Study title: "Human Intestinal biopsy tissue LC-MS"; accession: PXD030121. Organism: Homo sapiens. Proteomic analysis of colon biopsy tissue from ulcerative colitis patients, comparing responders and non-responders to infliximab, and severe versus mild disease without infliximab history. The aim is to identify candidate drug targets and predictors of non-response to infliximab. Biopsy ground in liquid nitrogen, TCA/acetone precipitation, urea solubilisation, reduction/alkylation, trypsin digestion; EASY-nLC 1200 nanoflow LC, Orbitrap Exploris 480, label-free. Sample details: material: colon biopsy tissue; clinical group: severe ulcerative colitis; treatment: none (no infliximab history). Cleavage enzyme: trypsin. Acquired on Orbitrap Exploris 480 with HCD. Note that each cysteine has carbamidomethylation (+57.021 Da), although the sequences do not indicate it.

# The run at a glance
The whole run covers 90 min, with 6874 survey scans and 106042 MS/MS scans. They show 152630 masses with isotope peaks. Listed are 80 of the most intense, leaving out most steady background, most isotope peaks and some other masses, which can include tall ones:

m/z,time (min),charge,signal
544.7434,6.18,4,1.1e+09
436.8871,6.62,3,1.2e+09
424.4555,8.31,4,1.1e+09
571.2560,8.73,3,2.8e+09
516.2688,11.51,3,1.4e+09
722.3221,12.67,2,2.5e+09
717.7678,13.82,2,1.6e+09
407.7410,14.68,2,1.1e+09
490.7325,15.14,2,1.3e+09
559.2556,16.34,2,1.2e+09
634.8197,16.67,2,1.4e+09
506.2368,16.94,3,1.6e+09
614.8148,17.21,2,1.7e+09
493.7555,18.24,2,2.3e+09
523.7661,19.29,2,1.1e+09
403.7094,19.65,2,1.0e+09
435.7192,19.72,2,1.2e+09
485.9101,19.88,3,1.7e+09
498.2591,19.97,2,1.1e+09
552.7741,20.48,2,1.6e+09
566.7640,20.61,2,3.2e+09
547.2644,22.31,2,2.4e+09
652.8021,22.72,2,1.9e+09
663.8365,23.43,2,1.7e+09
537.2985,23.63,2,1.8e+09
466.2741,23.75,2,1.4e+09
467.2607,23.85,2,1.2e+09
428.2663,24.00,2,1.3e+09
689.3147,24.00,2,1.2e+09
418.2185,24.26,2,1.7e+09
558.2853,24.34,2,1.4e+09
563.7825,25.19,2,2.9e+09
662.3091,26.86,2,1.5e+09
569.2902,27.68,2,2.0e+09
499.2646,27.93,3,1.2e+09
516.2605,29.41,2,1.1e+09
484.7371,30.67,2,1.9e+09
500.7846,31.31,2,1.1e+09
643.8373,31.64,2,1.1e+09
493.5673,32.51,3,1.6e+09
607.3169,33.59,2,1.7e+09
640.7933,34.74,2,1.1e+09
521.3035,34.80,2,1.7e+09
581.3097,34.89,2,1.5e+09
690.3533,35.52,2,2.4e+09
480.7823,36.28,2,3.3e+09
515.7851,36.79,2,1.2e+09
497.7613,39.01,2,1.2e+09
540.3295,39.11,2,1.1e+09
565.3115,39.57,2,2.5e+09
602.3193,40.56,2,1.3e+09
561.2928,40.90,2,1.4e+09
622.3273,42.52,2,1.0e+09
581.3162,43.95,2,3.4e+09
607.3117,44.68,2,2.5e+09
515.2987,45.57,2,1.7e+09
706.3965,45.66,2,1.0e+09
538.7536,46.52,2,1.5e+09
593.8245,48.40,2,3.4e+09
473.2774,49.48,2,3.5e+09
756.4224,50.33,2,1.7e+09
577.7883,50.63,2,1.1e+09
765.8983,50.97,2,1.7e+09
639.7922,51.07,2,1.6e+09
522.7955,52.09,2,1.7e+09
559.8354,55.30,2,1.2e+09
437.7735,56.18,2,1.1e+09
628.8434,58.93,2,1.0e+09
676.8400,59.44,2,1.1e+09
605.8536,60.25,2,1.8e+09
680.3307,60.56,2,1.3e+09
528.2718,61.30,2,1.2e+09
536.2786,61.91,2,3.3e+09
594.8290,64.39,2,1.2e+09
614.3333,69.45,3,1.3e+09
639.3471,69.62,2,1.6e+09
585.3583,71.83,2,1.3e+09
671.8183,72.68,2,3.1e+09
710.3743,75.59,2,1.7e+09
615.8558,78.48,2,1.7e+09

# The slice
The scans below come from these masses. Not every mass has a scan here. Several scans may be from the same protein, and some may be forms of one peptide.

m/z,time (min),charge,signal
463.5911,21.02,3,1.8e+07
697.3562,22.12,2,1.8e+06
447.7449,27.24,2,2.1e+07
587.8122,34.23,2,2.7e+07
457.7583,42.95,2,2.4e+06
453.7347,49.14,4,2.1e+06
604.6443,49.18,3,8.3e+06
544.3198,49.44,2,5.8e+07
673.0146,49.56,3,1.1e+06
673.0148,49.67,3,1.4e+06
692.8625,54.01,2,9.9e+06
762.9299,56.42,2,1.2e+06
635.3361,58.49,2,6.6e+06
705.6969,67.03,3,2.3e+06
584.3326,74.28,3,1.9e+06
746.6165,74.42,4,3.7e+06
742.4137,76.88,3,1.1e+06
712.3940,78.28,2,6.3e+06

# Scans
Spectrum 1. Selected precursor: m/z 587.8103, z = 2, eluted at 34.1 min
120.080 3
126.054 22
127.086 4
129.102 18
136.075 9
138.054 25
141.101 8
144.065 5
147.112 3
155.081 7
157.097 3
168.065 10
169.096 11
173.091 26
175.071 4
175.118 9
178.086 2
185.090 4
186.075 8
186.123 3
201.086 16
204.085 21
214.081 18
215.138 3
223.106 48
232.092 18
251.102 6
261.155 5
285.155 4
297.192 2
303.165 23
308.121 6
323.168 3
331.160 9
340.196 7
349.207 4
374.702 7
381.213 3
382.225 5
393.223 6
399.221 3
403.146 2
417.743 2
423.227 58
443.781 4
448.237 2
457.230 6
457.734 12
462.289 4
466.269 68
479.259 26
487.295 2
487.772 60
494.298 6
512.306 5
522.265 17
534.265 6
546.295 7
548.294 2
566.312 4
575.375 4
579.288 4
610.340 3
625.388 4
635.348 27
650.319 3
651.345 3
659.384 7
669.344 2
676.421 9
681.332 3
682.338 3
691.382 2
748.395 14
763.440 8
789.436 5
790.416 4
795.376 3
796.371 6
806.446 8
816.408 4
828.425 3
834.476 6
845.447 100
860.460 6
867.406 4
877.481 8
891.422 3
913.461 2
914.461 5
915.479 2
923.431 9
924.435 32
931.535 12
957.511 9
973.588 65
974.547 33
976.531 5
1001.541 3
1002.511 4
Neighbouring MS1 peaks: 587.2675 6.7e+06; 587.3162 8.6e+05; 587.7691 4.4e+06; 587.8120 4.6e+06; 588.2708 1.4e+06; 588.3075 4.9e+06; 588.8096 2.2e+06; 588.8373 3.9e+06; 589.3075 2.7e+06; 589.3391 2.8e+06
Assignments: none made
Plausible peptides: no confident match

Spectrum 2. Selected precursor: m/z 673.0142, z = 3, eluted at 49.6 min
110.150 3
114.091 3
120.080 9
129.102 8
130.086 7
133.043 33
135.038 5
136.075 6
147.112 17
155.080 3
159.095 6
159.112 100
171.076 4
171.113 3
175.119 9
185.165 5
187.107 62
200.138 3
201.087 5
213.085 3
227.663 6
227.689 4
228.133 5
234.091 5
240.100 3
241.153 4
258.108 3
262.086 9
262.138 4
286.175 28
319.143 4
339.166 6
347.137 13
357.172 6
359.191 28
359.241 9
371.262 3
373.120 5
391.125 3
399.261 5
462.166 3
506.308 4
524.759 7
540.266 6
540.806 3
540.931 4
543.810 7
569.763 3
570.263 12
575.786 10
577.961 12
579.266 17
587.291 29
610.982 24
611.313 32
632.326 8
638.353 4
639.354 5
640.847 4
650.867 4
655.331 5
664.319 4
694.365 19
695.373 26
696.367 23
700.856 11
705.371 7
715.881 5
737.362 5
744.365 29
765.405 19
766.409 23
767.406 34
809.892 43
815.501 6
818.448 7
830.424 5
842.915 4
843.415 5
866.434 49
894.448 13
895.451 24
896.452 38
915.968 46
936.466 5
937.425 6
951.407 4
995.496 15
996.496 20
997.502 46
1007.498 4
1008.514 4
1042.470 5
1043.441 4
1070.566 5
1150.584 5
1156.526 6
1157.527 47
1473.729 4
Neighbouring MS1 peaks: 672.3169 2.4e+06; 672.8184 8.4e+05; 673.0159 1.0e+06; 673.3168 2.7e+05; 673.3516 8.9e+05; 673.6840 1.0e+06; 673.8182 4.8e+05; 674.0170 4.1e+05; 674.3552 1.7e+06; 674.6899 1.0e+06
Assignments:
| m/z | ion |
|---|---|
| 147.112 | y1 +K |
| 262.138 | y2 +D |
| 359.191 | y3 +P |
| 587.291 | y5 +PM |
| 575.786 | y11^2 |
| 632.326 | y12^2 +L |
| 700.856 | y13^2 +H |
| 744.365 | y14^2 +S |
| 809.892 | y15^2 +M |
| 866.434 | y16^2 +L |
| 577.961 | y16^3 |
| 915.968 | y17^2 +V |
| 610.982 | y17^3 |
| 187.107 | b2 +SV |
| 286.175 | b3 +V |
| 399.261 | b4 +L |
| 540.806 | b10^2 |
| 715.881 | b14^2 |
| 129.102 | y1-18 |
| 130.086 | y1-17 |
| 570.263 | y5-17 |
| 159.112 | a2 |
| 371.262 | a4 |
| 611.313 | y17^3 iso1 |
Plausible peptides:
1. SVVLMSHLGRPD(-18.01)GVPMPDK (0.85)

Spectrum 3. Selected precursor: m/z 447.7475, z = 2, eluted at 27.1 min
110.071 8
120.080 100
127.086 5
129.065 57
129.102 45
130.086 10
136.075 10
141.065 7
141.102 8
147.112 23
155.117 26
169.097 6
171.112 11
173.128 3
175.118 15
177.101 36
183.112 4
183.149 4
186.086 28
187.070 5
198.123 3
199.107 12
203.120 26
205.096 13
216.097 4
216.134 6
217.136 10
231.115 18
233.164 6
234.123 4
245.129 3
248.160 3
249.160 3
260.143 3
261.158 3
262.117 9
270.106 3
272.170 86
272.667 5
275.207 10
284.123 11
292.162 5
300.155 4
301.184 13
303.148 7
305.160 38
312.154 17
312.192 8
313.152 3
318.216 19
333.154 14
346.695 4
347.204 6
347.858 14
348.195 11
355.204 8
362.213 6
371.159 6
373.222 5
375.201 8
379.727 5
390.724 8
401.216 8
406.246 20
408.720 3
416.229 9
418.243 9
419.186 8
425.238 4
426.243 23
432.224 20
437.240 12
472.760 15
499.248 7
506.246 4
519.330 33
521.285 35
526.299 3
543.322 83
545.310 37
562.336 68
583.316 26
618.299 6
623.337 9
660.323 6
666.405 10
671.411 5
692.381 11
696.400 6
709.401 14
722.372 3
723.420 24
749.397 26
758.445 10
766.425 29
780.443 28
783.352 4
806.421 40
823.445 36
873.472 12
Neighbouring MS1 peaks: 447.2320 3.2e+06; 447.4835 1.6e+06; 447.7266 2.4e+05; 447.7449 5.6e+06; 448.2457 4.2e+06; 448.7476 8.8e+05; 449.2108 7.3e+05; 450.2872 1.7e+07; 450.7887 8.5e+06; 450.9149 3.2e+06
Assignments:
| m/z | ion |
|---|---|
| 147.112 | y1 +K |
| 318.216 | y2 +K(+43.01) |
| 562.336 | y4 +LM |
| 709.401 | y5 +F |
| 355.204 | y5^2 |
| 766.425 | y6 +G |
| 823.445 | y7 +G |
| 129.065 | b2 +AG |
| 186.086 | b3 +G |
| 333.154 | b4 +F |
| 129.102 | y1-18 |
| 130.086 | y1-17 |
| 301.184 | y2-17 |
| 432.224 | y3-17 |
| 545.310 | y4-17 |
| 692.381 | y5-17 |
| 346.695 | y5-17^2 |
| 749.397 | y6-17 |
| 375.201 | y6-17^2 |
| 806.421 | y7-17 |
| 305.160 | a4 |
| 262.117 | internal GGF |
| 416.229 | internal LMK(+43.01) |
| 120.080 | immonium F |
Plausible peptides:
1. AGGFLMK(+43.01)K (0.80)

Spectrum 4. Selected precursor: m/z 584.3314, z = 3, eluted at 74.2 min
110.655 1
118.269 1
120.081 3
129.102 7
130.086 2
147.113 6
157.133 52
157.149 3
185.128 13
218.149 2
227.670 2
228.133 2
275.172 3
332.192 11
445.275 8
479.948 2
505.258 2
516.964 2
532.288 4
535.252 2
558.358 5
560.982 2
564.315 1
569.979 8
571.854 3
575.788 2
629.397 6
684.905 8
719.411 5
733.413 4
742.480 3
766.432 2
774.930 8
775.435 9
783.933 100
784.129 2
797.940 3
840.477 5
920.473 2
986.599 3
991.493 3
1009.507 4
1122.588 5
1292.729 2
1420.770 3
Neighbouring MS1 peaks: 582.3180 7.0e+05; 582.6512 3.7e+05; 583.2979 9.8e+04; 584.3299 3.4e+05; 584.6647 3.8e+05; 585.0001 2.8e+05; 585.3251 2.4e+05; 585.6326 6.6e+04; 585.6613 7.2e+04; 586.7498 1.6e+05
Assignments:
| m/z | ion |
|---|---|
| 147.113 | y1 +K |
| 218.149 | y2 +A |
| 275.172 | y3 +G |
| 332.192 | y4 +G |
| 445.275 | y5 +L |
| 558.358 | y6 +I |
| 629.397 | y7 +A |
| 742.480 | y8 +L |
| 986.599 | y10 +PF |
| 571.854 | y11^2 +R |
| 684.905 | y13^2 +PE |
| 719.411 | y14^2 +S(-18.01) |
| 783.933 | y15^2 +E |
| 840.477 | y16^2 +L |
| 185.128 | b2 +AL |
| 1009.507 | b9 |
| 505.258 | b9^2 |
| 1122.588 | b10 +L |
| 129.102 | y1-18 |
| 130.086 | y1-17 |
| 774.930 | y15-18^2 |
| 991.493 | b9-18 |
| 157.133 | a2 |
| 228.133 | internal LGG |
| 120.081 | immonium F |
| 775.435 | y15-18^2 iso1 |
Plausible peptides:
1. ALES(-18.01)PERPFLAILGGAK (0.85)

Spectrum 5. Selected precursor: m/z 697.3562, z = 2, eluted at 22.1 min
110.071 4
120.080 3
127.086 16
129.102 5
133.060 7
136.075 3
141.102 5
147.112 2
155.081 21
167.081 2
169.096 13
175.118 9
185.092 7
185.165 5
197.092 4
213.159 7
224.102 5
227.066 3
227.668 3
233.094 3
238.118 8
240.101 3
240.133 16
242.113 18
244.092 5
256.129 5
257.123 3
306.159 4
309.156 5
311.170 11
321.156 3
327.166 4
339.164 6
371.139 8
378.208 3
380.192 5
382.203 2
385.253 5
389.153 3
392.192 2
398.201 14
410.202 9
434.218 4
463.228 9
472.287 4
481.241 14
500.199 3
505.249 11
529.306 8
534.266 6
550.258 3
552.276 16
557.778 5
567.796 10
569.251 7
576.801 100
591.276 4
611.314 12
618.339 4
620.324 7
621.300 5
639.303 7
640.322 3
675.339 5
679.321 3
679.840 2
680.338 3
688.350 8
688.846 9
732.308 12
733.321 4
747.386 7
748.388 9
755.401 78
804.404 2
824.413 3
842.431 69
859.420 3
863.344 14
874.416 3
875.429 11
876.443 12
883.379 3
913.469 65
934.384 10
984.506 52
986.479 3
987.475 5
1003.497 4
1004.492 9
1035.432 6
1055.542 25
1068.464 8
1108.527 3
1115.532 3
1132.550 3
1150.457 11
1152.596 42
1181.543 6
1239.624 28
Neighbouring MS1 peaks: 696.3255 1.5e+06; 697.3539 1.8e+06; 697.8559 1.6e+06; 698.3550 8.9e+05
Assignments:
| m/z | ion |
|---|---|
| 175.118 | y1 +R |
| 385.253 | y3 +PL |
| 472.287 | y4 +S |
| 529.306 | y5 +G |
| 755.401 | y7 +PE |
| 378.208 | y7^2 |
| 842.431 | y8 +S |
| 913.469 | y9 +A |
| 984.506 | y10 +A |
| 1055.542 | y11 +A |
| 1152.596 | y12 +P |
| 576.801 | y12^2 |
| 1239.624 | y13 +S |
| 620.324 | y13^2 |
| 155.081 | b2 +GP |
| 242.113 | b3 +S |
| 339.164 | b4 +P |
| 410.202 | b5 +A |
| 481.241 | b6 +A |
| 552.276 | b7 +A |
| 639.303 | b8 +S |
| 824.413 | y8-18 |
| 567.796 | y12-18^2 |
| 611.314 | y13-18^2 |
| 224.102 | b3-18 |
| 321.156 | b4-18 |
| 392.192 | b5-18 |
| 463.228 | b6-18 |
| 534.266 | b7-18 |
| 621.300 | b8-18 |
| 127.086 | a2 |
| 311.170 | a4 |
| 688.350 | precursor-18^2 |
| 688.846 | precursor-17^2 |
| 141.102 | internal PA-28 |
| 167.081 | internal PS-18 |
| 169.096 | internal PA |
| 185.092 | internal PS |
| 238.118 | internal SPA-18 |
| 240.133 | internal PAA |
| 256.129 | internal SPA |
| 327.166 | internal SPAA |
| 398.201 | internal PAAAS |
Plausible peptides:
1. GPSPAAASPEGSPLR (0.99)

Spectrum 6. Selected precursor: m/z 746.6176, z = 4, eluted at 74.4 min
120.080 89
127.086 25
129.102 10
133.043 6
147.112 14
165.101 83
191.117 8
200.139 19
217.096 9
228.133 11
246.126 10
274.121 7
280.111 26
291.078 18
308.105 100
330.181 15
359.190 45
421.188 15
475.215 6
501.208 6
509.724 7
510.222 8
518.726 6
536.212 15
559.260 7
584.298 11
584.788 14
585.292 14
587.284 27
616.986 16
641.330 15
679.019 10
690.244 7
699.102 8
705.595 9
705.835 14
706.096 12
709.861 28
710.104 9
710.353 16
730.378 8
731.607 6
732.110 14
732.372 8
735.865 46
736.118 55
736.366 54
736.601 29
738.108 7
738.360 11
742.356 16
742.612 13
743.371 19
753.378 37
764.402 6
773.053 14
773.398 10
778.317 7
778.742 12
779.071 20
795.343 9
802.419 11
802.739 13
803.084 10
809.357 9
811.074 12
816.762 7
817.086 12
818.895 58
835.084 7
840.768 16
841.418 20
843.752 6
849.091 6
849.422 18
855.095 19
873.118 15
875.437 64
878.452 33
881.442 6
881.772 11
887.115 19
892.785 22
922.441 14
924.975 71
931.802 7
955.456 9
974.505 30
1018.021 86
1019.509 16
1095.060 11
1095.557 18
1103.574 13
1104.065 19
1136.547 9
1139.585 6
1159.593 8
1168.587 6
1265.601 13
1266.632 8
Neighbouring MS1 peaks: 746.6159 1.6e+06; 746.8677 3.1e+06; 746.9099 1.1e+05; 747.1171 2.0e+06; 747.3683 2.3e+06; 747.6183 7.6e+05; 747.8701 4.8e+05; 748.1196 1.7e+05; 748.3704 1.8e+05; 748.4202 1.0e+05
Relative to scan 2, this peptide measures about 966.42 Da heavier. Shared peaks include scan 2's y1, y3 and y5.
Assignments:
| m/z | ion |
|---|---|
| 147.112 | y1 +K |
| 359.190 | y3 +PD |
| 587.284 | y5 +PM |
| 743.371 | y7 +GV |
| 955.456 | y9 +PD |
| 1168.587 | y11 +GR |
| 584.788 | y11^2 |
| 641.330 | y12^2 +L |
| 709.861 | y13^2 +H |
| 753.378 | y14^2 +S |
| 818.895 | y15^2 +M |
| 875.437 | y16^2 +L |
| 924.975 | y17^2 +V |
| 616.986 | y17^3 |
| 974.505 | y18^2 +V |
| 1018.021 | y19^2 +S |
| 679.019 | y19^3 |
| 1103.574 | y20^2 +K(+43.01) |
| 778.742 | y22^3 +GA |
| 816.762 | y23^3 +N |
| 855.095 | y24^3 +D |
| 892.785 | y25^3 +L |
| 308.105 | b2 +FC |
| 421.188 | b3 +L |
| 536.212 | b4 +D |
| 778.317 | b7 +NGA |
| 475.215 | b8^2 +K(+43.01) |
| 518.726 | b9^2 +S |
| 129.102 | y1-18 |
| 1095.060 | y20-17^2 |
| 690.244 | b6-17 |
| 509.724 | b9-18^2 |
| 559.260 | b10-18^2 |
| 280.111 | a2 |
| 742.356 | precursor-17^4 |
| 246.126 | internal CL-28 |
| 274.121 | internal CL |
| 120.080 | immonium F |
| 133.043 | immonium C(cam) |
| 510.222 | b9-18^2 iso1 |
| 585.292 | y11^2 iso1 |
| 742.612 | precursor-17^4 iso1 |
| 779.071 | y22^3 iso1 |
| 1095.557 | y20-17^2 iso1 |
Plausible peptides:
1. FCLDNGAK(+43.01)SVVLMSHLGRPDGVPMPDK (0.90)

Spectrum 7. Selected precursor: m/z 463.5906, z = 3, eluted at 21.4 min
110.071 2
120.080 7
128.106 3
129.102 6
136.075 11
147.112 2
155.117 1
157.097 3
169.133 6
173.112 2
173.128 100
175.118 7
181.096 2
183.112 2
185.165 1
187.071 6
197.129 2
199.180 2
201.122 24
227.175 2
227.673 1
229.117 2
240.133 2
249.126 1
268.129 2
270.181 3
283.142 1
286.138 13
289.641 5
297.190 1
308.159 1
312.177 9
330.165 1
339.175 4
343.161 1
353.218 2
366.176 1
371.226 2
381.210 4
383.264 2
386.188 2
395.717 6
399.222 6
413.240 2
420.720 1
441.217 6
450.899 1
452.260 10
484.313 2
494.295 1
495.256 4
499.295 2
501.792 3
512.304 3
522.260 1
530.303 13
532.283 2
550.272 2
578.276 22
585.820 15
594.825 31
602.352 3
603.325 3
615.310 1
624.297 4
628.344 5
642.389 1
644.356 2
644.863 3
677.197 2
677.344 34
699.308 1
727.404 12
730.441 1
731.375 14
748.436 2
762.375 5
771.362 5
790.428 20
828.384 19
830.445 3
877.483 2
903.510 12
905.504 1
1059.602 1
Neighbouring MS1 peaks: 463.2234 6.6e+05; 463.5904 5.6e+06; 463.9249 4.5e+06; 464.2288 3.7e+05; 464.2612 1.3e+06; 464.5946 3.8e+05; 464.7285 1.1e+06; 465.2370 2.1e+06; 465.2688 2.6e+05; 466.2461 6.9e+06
Assignments:
| m/z | ion |
|---|---|
| 175.118 | y1 +R |
| 312.177 | y2 +H |
| 441.217 | y3 +E |
| 578.276 | y4 +H |
| 289.641 | y4^2 |
| 677.344 | y5 +V |
| 339.175 | y5^2 |
| 790.428 | y6 +I |
| 395.717 | y6^2 |
| 903.510 | y7 +L |
| 452.260 | y7^2 |
| 501.792 | y8^2 +V |
| 1059.602 | y9 +G |
| 530.303 | y9^2 |
| 594.825 | y10^2 +E |
| 644.356 | y11^2 +V |
| 201.122 | b2 +TV |
| 330.165 | b3 +E |
| 585.820 | y10-18^2 |
| 183.112 | b2-18 |
| 173.128 | a2 |
| 129.102 | internal GV-28 |
| 157.097 | internal GV |
| 187.071 | internal EG |
| 199.180 | internal LI-28 |
| 227.175 | internal LI |
| 229.117 | internal VE |
| 268.129 | internal VEG-18 |
| 270.181 | internal GVL |
| 286.138 | internal VEG |
| 366.176 | internal VHE |
| 383.264 | internal GVLI |
| 399.222 | internal EGVL |
| 110.071 | immonium H |
| 644.863 | y11^2 iso1 |
Plausible peptides:
1. TVEGVLIVHEHR (0.99)

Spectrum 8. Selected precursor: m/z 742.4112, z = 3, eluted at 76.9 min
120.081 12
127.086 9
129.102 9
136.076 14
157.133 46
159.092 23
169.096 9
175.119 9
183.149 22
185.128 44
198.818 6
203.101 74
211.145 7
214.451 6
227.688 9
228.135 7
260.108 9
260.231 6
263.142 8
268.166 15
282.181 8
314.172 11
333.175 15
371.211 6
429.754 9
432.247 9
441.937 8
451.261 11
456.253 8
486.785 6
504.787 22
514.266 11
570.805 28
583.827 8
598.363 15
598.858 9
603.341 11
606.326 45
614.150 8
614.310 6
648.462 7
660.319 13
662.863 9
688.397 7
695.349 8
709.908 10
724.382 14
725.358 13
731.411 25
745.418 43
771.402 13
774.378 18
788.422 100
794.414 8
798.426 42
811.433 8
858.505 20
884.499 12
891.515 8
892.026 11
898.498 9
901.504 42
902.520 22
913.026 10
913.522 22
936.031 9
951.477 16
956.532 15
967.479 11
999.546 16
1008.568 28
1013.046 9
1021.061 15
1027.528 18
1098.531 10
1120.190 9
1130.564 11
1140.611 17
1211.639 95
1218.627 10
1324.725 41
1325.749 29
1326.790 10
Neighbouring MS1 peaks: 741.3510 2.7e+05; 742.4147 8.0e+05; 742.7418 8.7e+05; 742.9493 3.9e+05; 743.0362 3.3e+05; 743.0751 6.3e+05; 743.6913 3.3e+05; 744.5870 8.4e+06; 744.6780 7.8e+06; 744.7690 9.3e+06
Compared with scan 4, the neutral mass is about 474.24 Da heavier. Shared peaks include that scan's b2. Moved by the same mass, divided by the ion's charge: that scan's y14^2 to 956.532 (y18^2 here), y15^2 to 1021.061 (y19^2 here).
Assignments:
| m/z | ion |
|---|---|
| 333.175 | y3 +ADK |
| 432.247 | y4 +V |
| 603.341 | y5 +K(+43.01) |
| 731.411 | y7 +GA |
| 788.422 | y8 +G |
| 901.504 | y9 +L |
| 451.261 | y9^2 |
| 913.026 | y17^2 |
| 956.532 | y18^2 +S |
| 1021.061 | y19^2 +E |
| 185.128 | b2 +AL |
| 314.172 | b3 +E |
| 1027.528 | b9 |
| 514.266 | b9^2 |
| 1140.611 | b10 +L |
| 570.805 | b10^2 |
| 1211.639 | b11 +A |
| 606.326 | b11^2 |
| 1324.725 | b12 +I |
| 662.863 | b12^2 |
| 129.102 | y1-18 |
| 771.402 | y8-17 |
| 884.499 | y9-17 |
| 157.133 | a2 |
| 228.135 | internal LGG |
| 120.081 | immonium F |
| 913.522 | y17^2 iso1 |
Plausible peptides:
1. ALESPERPFLAILGGAK(+43.01)VADK (0.90)

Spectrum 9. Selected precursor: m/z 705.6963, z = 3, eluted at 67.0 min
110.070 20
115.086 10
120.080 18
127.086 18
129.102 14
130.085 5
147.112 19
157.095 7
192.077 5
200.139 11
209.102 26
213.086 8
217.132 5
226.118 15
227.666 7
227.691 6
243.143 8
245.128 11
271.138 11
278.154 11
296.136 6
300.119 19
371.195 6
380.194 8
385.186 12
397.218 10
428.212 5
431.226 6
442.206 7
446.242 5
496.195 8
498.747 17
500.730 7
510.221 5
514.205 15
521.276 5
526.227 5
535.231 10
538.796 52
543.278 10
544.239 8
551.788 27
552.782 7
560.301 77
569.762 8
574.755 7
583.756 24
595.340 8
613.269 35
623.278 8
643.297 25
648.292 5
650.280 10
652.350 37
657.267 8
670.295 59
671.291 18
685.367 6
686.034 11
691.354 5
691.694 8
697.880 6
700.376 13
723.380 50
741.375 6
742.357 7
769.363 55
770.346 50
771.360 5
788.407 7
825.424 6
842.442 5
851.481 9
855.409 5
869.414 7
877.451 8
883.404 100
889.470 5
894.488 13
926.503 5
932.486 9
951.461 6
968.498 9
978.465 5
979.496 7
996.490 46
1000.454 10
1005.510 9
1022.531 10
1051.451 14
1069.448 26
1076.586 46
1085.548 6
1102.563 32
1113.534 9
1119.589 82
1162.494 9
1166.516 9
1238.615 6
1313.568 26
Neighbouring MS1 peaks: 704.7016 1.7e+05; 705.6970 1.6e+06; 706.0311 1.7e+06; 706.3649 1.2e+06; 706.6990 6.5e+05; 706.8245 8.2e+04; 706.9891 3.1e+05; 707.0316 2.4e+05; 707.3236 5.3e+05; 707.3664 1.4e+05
Assignments:
| m/z | ion |
|---|---|
| 147.112 | y1 +K |
| 278.154 | y2 +M |
| 652.350 | y6 |
| 723.380 | y7 +A |
| 894.488 | y8 +K(+43.01) |
| 1022.531 | y9 +Q |
| 1119.589 | y10 +P |
| 560.301 | y10^2 |
| 209.102 | b2 +AH |
| 296.136 | b3 +S |
| 514.205 | b5 +SM |
| 613.269 | b6 +V |
| 670.295 | b7 +G |
| 769.363 | b8 +V |
| 385.186 | b8^2 |
| 883.404 | b9 +N |
| 442.206 | b9^2 |
| 996.490 | b10 +L |
| 498.747 | b10^2 |
| 129.102 | y1-18 |
| 130.085 | y1-17 |
| 521.276 | y4-17 |
| 877.451 | y8-17 |
| 1005.510 | y9-17 |
| 1102.563 | y10-17 |
| 551.788 | y10-17^2 |
| 496.195 | b5-18 |
| 855.409 | a9 |
| 968.498 | a10 |
| 157.095 | internal VG |
| 226.118 | internal PQ |
| 243.143 | internal K(+43.01)A |
| 271.138 | internal GVN |
| 397.218 | internal PQK(+43.01) |
| 110.070 | immonium H |
| 120.080 | immonium F |
Plausible peptides:
1. AHSSMVGVNLPQK(+43.01)AGGFLMK (0.90)

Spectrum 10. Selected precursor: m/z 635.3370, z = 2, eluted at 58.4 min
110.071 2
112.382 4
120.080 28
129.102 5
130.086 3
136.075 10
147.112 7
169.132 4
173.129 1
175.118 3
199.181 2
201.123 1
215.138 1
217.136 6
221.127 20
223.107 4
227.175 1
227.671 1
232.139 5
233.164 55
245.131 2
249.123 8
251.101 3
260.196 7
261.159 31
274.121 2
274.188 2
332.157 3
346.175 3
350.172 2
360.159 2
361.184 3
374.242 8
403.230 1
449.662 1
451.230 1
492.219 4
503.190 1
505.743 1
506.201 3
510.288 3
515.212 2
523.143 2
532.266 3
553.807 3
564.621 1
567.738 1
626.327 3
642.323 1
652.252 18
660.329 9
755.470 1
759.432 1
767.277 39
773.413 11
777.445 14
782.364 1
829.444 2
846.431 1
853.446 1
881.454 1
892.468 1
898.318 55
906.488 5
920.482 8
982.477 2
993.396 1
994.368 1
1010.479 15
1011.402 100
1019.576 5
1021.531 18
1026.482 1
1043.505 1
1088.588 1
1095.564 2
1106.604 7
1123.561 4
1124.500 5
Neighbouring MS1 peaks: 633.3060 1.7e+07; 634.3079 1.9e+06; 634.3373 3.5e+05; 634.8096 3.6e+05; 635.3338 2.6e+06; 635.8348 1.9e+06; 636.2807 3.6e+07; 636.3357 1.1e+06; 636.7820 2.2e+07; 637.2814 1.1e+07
Assignments: none made
Plausible peptides: not identified

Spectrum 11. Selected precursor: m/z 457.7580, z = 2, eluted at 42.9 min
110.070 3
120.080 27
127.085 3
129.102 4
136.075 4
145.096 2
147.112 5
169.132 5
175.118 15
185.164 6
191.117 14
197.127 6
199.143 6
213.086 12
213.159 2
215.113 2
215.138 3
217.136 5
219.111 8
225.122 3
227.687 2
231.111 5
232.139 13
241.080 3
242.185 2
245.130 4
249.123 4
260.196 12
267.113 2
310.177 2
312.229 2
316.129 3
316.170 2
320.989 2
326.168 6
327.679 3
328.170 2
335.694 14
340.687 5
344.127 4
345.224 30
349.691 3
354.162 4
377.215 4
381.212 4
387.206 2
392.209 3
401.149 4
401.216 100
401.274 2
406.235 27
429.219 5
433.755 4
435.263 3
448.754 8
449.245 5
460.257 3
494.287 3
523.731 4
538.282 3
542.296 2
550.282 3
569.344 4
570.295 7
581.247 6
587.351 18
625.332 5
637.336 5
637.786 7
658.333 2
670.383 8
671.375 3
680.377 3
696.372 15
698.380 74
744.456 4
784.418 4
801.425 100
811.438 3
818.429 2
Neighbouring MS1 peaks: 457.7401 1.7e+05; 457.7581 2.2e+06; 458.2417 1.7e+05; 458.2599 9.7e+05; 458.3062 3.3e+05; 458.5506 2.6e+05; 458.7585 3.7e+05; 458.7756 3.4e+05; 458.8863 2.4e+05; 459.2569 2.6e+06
Assignments:
| m/z | ion |
|---|---|
| 175.118 | y1 +R |
| 232.139 | y2 +G |
| 345.224 | y3 +L |
| 587.351 | y5 +EI |
| 670.383 | y6 +T(-18.01) |
| 335.694 | y6^2 |
| 801.425 | y7 +M |
| 401.216 | y7^2 |
| 245.130 | b2 +LM |
| 328.170 | b3 +T(-18.01) |
| 570.295 | b5 +EI |
| 215.113 | y2-17 |
| 569.344 | y5-18 |
| 392.209 | y7-18^2 |
| 217.136 | a2 |
| 542.296 | a5 |
| 448.754 | precursor-18^2 |
| 449.245 | precursor-17^2 |
| 213.086 | internal T(-18.01)E |
| 326.168 | internal T(-18.01)EI |
| 344.127 | internal MT(-18.01)E |
Plausible peptides:
1. LMT(-18.01)EILGR (0.90)

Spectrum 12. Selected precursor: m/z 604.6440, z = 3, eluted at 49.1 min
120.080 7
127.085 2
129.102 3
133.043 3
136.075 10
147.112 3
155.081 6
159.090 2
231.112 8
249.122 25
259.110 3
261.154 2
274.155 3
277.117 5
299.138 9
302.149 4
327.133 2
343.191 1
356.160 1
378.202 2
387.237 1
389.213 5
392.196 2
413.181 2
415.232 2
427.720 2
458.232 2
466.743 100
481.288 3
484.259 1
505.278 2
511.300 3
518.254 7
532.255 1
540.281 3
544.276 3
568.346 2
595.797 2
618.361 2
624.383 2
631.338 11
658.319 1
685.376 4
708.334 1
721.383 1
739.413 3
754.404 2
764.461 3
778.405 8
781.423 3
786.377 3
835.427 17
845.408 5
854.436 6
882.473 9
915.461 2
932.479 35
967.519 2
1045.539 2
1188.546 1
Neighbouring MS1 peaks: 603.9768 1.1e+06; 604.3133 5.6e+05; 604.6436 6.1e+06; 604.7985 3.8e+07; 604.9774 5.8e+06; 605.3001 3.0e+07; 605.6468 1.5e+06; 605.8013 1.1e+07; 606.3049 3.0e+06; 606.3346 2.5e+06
Assignments:
| m/z | ion |
|---|---|
| 147.112 | y1 +K |
| 511.300 | y5 |
| 624.383 | y6 +I |
| 739.413 | y7 +D |
| 854.436 | y8 +D |
| 427.720 | y8^2 |
| 967.519 | y9 +L |
| 484.259 | y9^2 |
| 481.288 | b4 |
| 685.376 | b6 +FG |
| 343.191 | b6^2 |
| 845.408 | b7 +C |
| 1188.546 | b10 +LDD |
| 129.102 | y1-18 |
| 120.080 | immonium F |
| 133.043 | immonium C(cam) |
Plausible peptides:
1. RPLNFGCLDDIGHGIK (0.90)
Looks chimeric with: EFPGFLENQK [z=2] - b2 277.117, y3 389.213, y4 518.254, y5 631.338, y6 778.405, y7 835.427, y8 932.479

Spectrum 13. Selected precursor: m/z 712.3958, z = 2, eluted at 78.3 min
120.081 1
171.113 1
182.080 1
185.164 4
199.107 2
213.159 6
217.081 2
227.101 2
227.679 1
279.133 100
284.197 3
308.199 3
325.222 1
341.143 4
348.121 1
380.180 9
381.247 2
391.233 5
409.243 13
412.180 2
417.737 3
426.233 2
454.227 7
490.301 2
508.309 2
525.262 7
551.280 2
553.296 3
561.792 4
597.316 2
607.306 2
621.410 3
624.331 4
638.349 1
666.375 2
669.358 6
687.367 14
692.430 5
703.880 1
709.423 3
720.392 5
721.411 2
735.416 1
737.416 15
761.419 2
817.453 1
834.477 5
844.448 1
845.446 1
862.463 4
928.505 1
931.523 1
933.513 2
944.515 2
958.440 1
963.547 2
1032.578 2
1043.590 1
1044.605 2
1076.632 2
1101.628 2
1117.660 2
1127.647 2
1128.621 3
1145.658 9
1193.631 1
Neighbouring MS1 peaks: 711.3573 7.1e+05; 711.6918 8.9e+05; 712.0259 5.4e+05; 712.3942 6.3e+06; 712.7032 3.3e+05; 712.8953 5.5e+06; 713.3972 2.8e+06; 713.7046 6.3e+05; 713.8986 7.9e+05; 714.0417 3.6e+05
Assignments:
| m/z | ion |
|---|---|
| 182.080 | y1 +Y |
| 279.133 | y2 +P |
| 380.180 | y3 +T |
| 687.367 | y6 +PPL |
| 213.159 | b2 +VI |
| 284.197 | b3 +A |
| 381.247 | b4 +P |
| 624.331 | b6 +EN |
| 737.416 | b7 +L |
| 931.523 | b9 +PP |
| 1044.605 | b10 +L |
| 1145.658 | b11 +T |
| 669.358 | y6-18 |
| 607.306 | b6-17 |
| 720.392 | b7-17 |
| 1127.647 | b11-18 |
| 1128.621 | b11-17 |
| 185.164 | a2 |
| 709.423 | a7 |
| 1117.660 | a11 |
| 703.880 | precursor-17^2 |
| 171.113 | internal TP-28 |
| 199.107 | internal TP |
| 227.101 | internal PE |
| 341.143 | internal PEN |
| 409.243 | internal PPLT |
| 412.180 | internal APEN |
| 454.227 | internal PENL |
| 551.280 | internal PENLP |
Plausible peptides:
1. VIAPENLPPLTPY (0.99)

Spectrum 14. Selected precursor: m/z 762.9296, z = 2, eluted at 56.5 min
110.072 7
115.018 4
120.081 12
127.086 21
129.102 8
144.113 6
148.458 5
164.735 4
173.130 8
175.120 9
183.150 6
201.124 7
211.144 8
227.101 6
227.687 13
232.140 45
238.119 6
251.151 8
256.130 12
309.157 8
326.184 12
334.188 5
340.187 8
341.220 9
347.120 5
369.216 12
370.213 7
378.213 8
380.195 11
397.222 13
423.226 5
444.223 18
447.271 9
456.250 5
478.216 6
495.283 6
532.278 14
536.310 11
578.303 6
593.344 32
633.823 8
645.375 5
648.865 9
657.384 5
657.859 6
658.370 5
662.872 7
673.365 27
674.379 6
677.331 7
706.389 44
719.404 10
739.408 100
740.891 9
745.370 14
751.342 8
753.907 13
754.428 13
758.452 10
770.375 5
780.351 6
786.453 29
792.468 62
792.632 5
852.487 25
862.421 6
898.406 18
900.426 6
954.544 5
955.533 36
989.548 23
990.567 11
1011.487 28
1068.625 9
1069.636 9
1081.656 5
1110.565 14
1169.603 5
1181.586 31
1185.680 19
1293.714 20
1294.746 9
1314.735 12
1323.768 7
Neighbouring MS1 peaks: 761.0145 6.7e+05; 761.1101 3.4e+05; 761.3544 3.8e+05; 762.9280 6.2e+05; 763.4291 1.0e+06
Assignments:
| m/z | ion |
|---|---|
| 175.120 | y1 +R |
| 232.140 | y2 +G |
| 444.223 | y4 +PD |
| 739.408 | y7 +PVV |
| 370.213 | y7^2 |
| 852.487 | y8 +L |
| 989.548 | y9 +H |
| 495.283 | y9^2 |
| 1185.680 | y11 +PV |
| 593.344 | y11^2 |
| 1314.735 | y12 +E |
| 657.859 | y12^2 |
| 706.389 | y13^2 +P |
| 211.144 | b2 +IP |
| 340.187 | b3 +E |
| 536.310 | b5 +PV |
| 673.365 | b6 +H |
| 786.453 | b7 +L |
| 1081.656 | b10 +PVV |
| 1293.714 | b12 +PD |
| 648.865 | y12-18^2 |
| 183.150 | a2 |
| 645.375 | a6 |
| 758.452 | a7 |
| 754.428 | precursor-17^2 |
| 227.101 | internal PE |
| 251.151 | internal HL |
| 334.188 | internal PVH |
| 423.226 | internal PEPV |
| 447.271 | internal PVHL |
| 110.072 | immonium H |
Plausible peptides:
1. IPEPVHLPVVPDGR (0.99)

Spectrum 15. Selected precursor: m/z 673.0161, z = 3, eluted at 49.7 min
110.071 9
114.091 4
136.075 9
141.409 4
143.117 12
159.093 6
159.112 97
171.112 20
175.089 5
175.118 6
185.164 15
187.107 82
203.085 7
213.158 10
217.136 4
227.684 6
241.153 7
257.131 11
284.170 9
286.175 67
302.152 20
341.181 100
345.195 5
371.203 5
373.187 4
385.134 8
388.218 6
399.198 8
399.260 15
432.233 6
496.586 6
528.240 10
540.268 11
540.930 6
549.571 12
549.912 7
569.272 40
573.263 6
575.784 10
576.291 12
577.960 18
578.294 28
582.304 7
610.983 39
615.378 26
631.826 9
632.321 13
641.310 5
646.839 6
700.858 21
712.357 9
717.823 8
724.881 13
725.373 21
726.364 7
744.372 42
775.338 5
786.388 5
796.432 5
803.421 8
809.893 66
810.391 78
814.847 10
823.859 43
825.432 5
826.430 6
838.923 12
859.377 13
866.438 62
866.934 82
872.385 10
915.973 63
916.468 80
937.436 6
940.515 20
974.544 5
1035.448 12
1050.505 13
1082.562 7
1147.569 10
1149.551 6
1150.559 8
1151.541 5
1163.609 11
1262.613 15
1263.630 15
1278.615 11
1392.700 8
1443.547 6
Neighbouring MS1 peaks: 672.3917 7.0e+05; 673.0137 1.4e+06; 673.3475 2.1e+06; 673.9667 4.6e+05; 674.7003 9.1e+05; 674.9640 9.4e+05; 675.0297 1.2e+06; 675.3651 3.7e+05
The same precursor as scan 2 and at about the same time. A modification may sit on another residue here, which would move the fragments between the two sites. Recurring here: that scan's y12^2, y13^2, y14^2, y15^2, y16^2, y16^3, y17^2 and y17^3.
Assignments:
| m/z | ion |
|---|---|
| 341.181 | y3 +PD(-18.01)K |
| 569.272 | y5 +PM |
| 725.373 | y7 +GV |
| 937.436 | y9 +PD |
| 1150.559 | y11 +GR |
| 575.784 | y11^2 |
| 1263.630 | y12 +L |
| 632.321 | y12^2 |
| 700.858 | y13^2 +H |
| 744.372 | y14^2 +S |
| 809.893 | y15^2 +M |
| 866.438 | y16^2 +L |
| 577.960 | y16^3 |
| 915.973 | y17^2 +V |
| 610.983 | y17^3 |
| 187.107 | b2 +SV |
| 286.175 | b3 +V |
| 399.260 | b4 +L |
| 646.839 | b12^2 |
| 724.881 | b14^2 +GV |
| 838.923 | b16^2 +PM |
| 159.112 | a2 |
| 143.117 | internal LG-28 |
| 171.112 | internal LG |
| 185.164 | internal VL-28 |
| 213.158 | internal VL |
| 110.071 | immonium H |
| 576.291 | y11^2 iso1 |
| 578.294 | y16^3 iso1 |
| 810.391 | y15^2 iso1 |
| 866.934 | y16^2 iso1 |
| 916.468 | y17^2 iso1 |
Plausible peptides:
1. SVVLMSHLGRPDGVPMPD(-18.01)K (0.90)

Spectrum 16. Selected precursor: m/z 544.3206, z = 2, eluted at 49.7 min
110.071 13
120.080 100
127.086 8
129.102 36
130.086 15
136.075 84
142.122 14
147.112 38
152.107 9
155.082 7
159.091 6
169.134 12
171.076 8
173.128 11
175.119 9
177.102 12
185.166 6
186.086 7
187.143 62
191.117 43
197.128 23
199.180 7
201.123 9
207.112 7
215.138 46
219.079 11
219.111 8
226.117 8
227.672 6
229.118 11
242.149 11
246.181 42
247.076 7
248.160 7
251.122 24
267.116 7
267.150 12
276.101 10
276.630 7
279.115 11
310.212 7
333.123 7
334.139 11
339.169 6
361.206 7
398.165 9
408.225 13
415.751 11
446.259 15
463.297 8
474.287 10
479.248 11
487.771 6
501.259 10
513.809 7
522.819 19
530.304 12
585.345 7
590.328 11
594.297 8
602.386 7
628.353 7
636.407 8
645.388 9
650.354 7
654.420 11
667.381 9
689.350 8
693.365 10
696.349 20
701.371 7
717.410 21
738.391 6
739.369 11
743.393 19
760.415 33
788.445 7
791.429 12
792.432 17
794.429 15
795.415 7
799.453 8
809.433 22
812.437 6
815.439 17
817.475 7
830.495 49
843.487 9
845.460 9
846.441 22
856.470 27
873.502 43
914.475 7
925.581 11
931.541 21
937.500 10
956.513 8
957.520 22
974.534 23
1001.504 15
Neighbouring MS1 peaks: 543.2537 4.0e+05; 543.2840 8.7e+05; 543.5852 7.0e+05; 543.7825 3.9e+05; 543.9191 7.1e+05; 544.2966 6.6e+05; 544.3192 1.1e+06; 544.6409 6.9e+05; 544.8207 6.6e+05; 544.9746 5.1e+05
Assignments:
| m/z | ion |
|---|---|
| 147.112 | y1 +K |
| 246.181 | y2 +V |
| 361.206 | y3 +D |
| 474.287 | y4 +L |
| 645.388 | y5 +K(+43.01) |
| 760.415 | y6 +D |
| 873.502 | y7 +L |
| 974.534 | y8 +T |
| 487.771 | y8^2 |
| 215.138 | b2 +LT |
| 129.102 | y1-18 |
| 130.086 | y1-17 |
| 628.353 | y5-17 |
| 743.393 | y6-17 |
| 856.470 | y7-17 |
| 957.520 | y8-17 |
| 197.128 | b2-18 |
| 310.212 | b3-18 |
| 187.143 | a2 |
Plausible peptides:
1. LTLDK(+43.01)LDVK (0.90)

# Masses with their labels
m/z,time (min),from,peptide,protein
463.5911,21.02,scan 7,TVEGVLIVHEHR,NUDT21
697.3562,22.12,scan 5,GPSPAAASPEGSPLR,GMIP
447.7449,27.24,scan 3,AGGFLMK(+43.01)K (uncertain),"PGK1, if the peptide is right"
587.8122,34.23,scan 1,unlabelled,-
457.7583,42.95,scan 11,LMT(-18.01)EILGR,NUDT21
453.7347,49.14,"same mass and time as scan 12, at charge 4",RPLNFGCLDDIGHGIK,ABI3
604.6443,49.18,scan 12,RPLNFGCLDDIGHGIK,ABI3
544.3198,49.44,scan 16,LTLDK(+43.01)LDVK,PGK1
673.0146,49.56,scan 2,SVVLMSHLGRPD(-18.01)GVPMPDK,PGK1
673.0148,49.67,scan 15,SVVLMSHLGRPDGVPMPD(-18.01)K,PGK1
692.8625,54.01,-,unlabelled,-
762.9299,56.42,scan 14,IPEPVHLPVVPDGR,ABI3
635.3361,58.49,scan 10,unlabelled,-
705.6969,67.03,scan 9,AHSSMVGVNLPQK(+43.01)AGGFLMK,PGK1
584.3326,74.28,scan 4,ALES(-18.01)PERPFLAILGGAK,PGK1
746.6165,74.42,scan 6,FCLDNGAK(+43.01)SVVLMSHLGRPDGVPMPDK,PGK1
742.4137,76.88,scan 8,ALESPERPFLAILGGAK(+43.01)VADK,PGK1
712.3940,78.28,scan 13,VIAPENLPPLTPY,ABI3

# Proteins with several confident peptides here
- Scans 2, 4, 6, 8, 9, 15 and 16: 6 peptides of Phosphoglycerate kinase 1 (PGK1, P00558). These scans cover residues 7-15, 49-75, 172-191 and 200-220 of its 417 residues. Scan 3 may belong here too.
- Scans 7 and 11: 2 peptides of Cleavage and polyadenylation specificity factor subunit 5 (NUDT21, O43809). These scans cover residues 79-90 and 124-131 of its 227 residues.
- Scans 12, 13 and 14: 3 peptides of ABI gene family member 3 (ABI3, Q9P2A4). These scans cover residues 124-136, 139-154 and 188-201 of its 366 residues.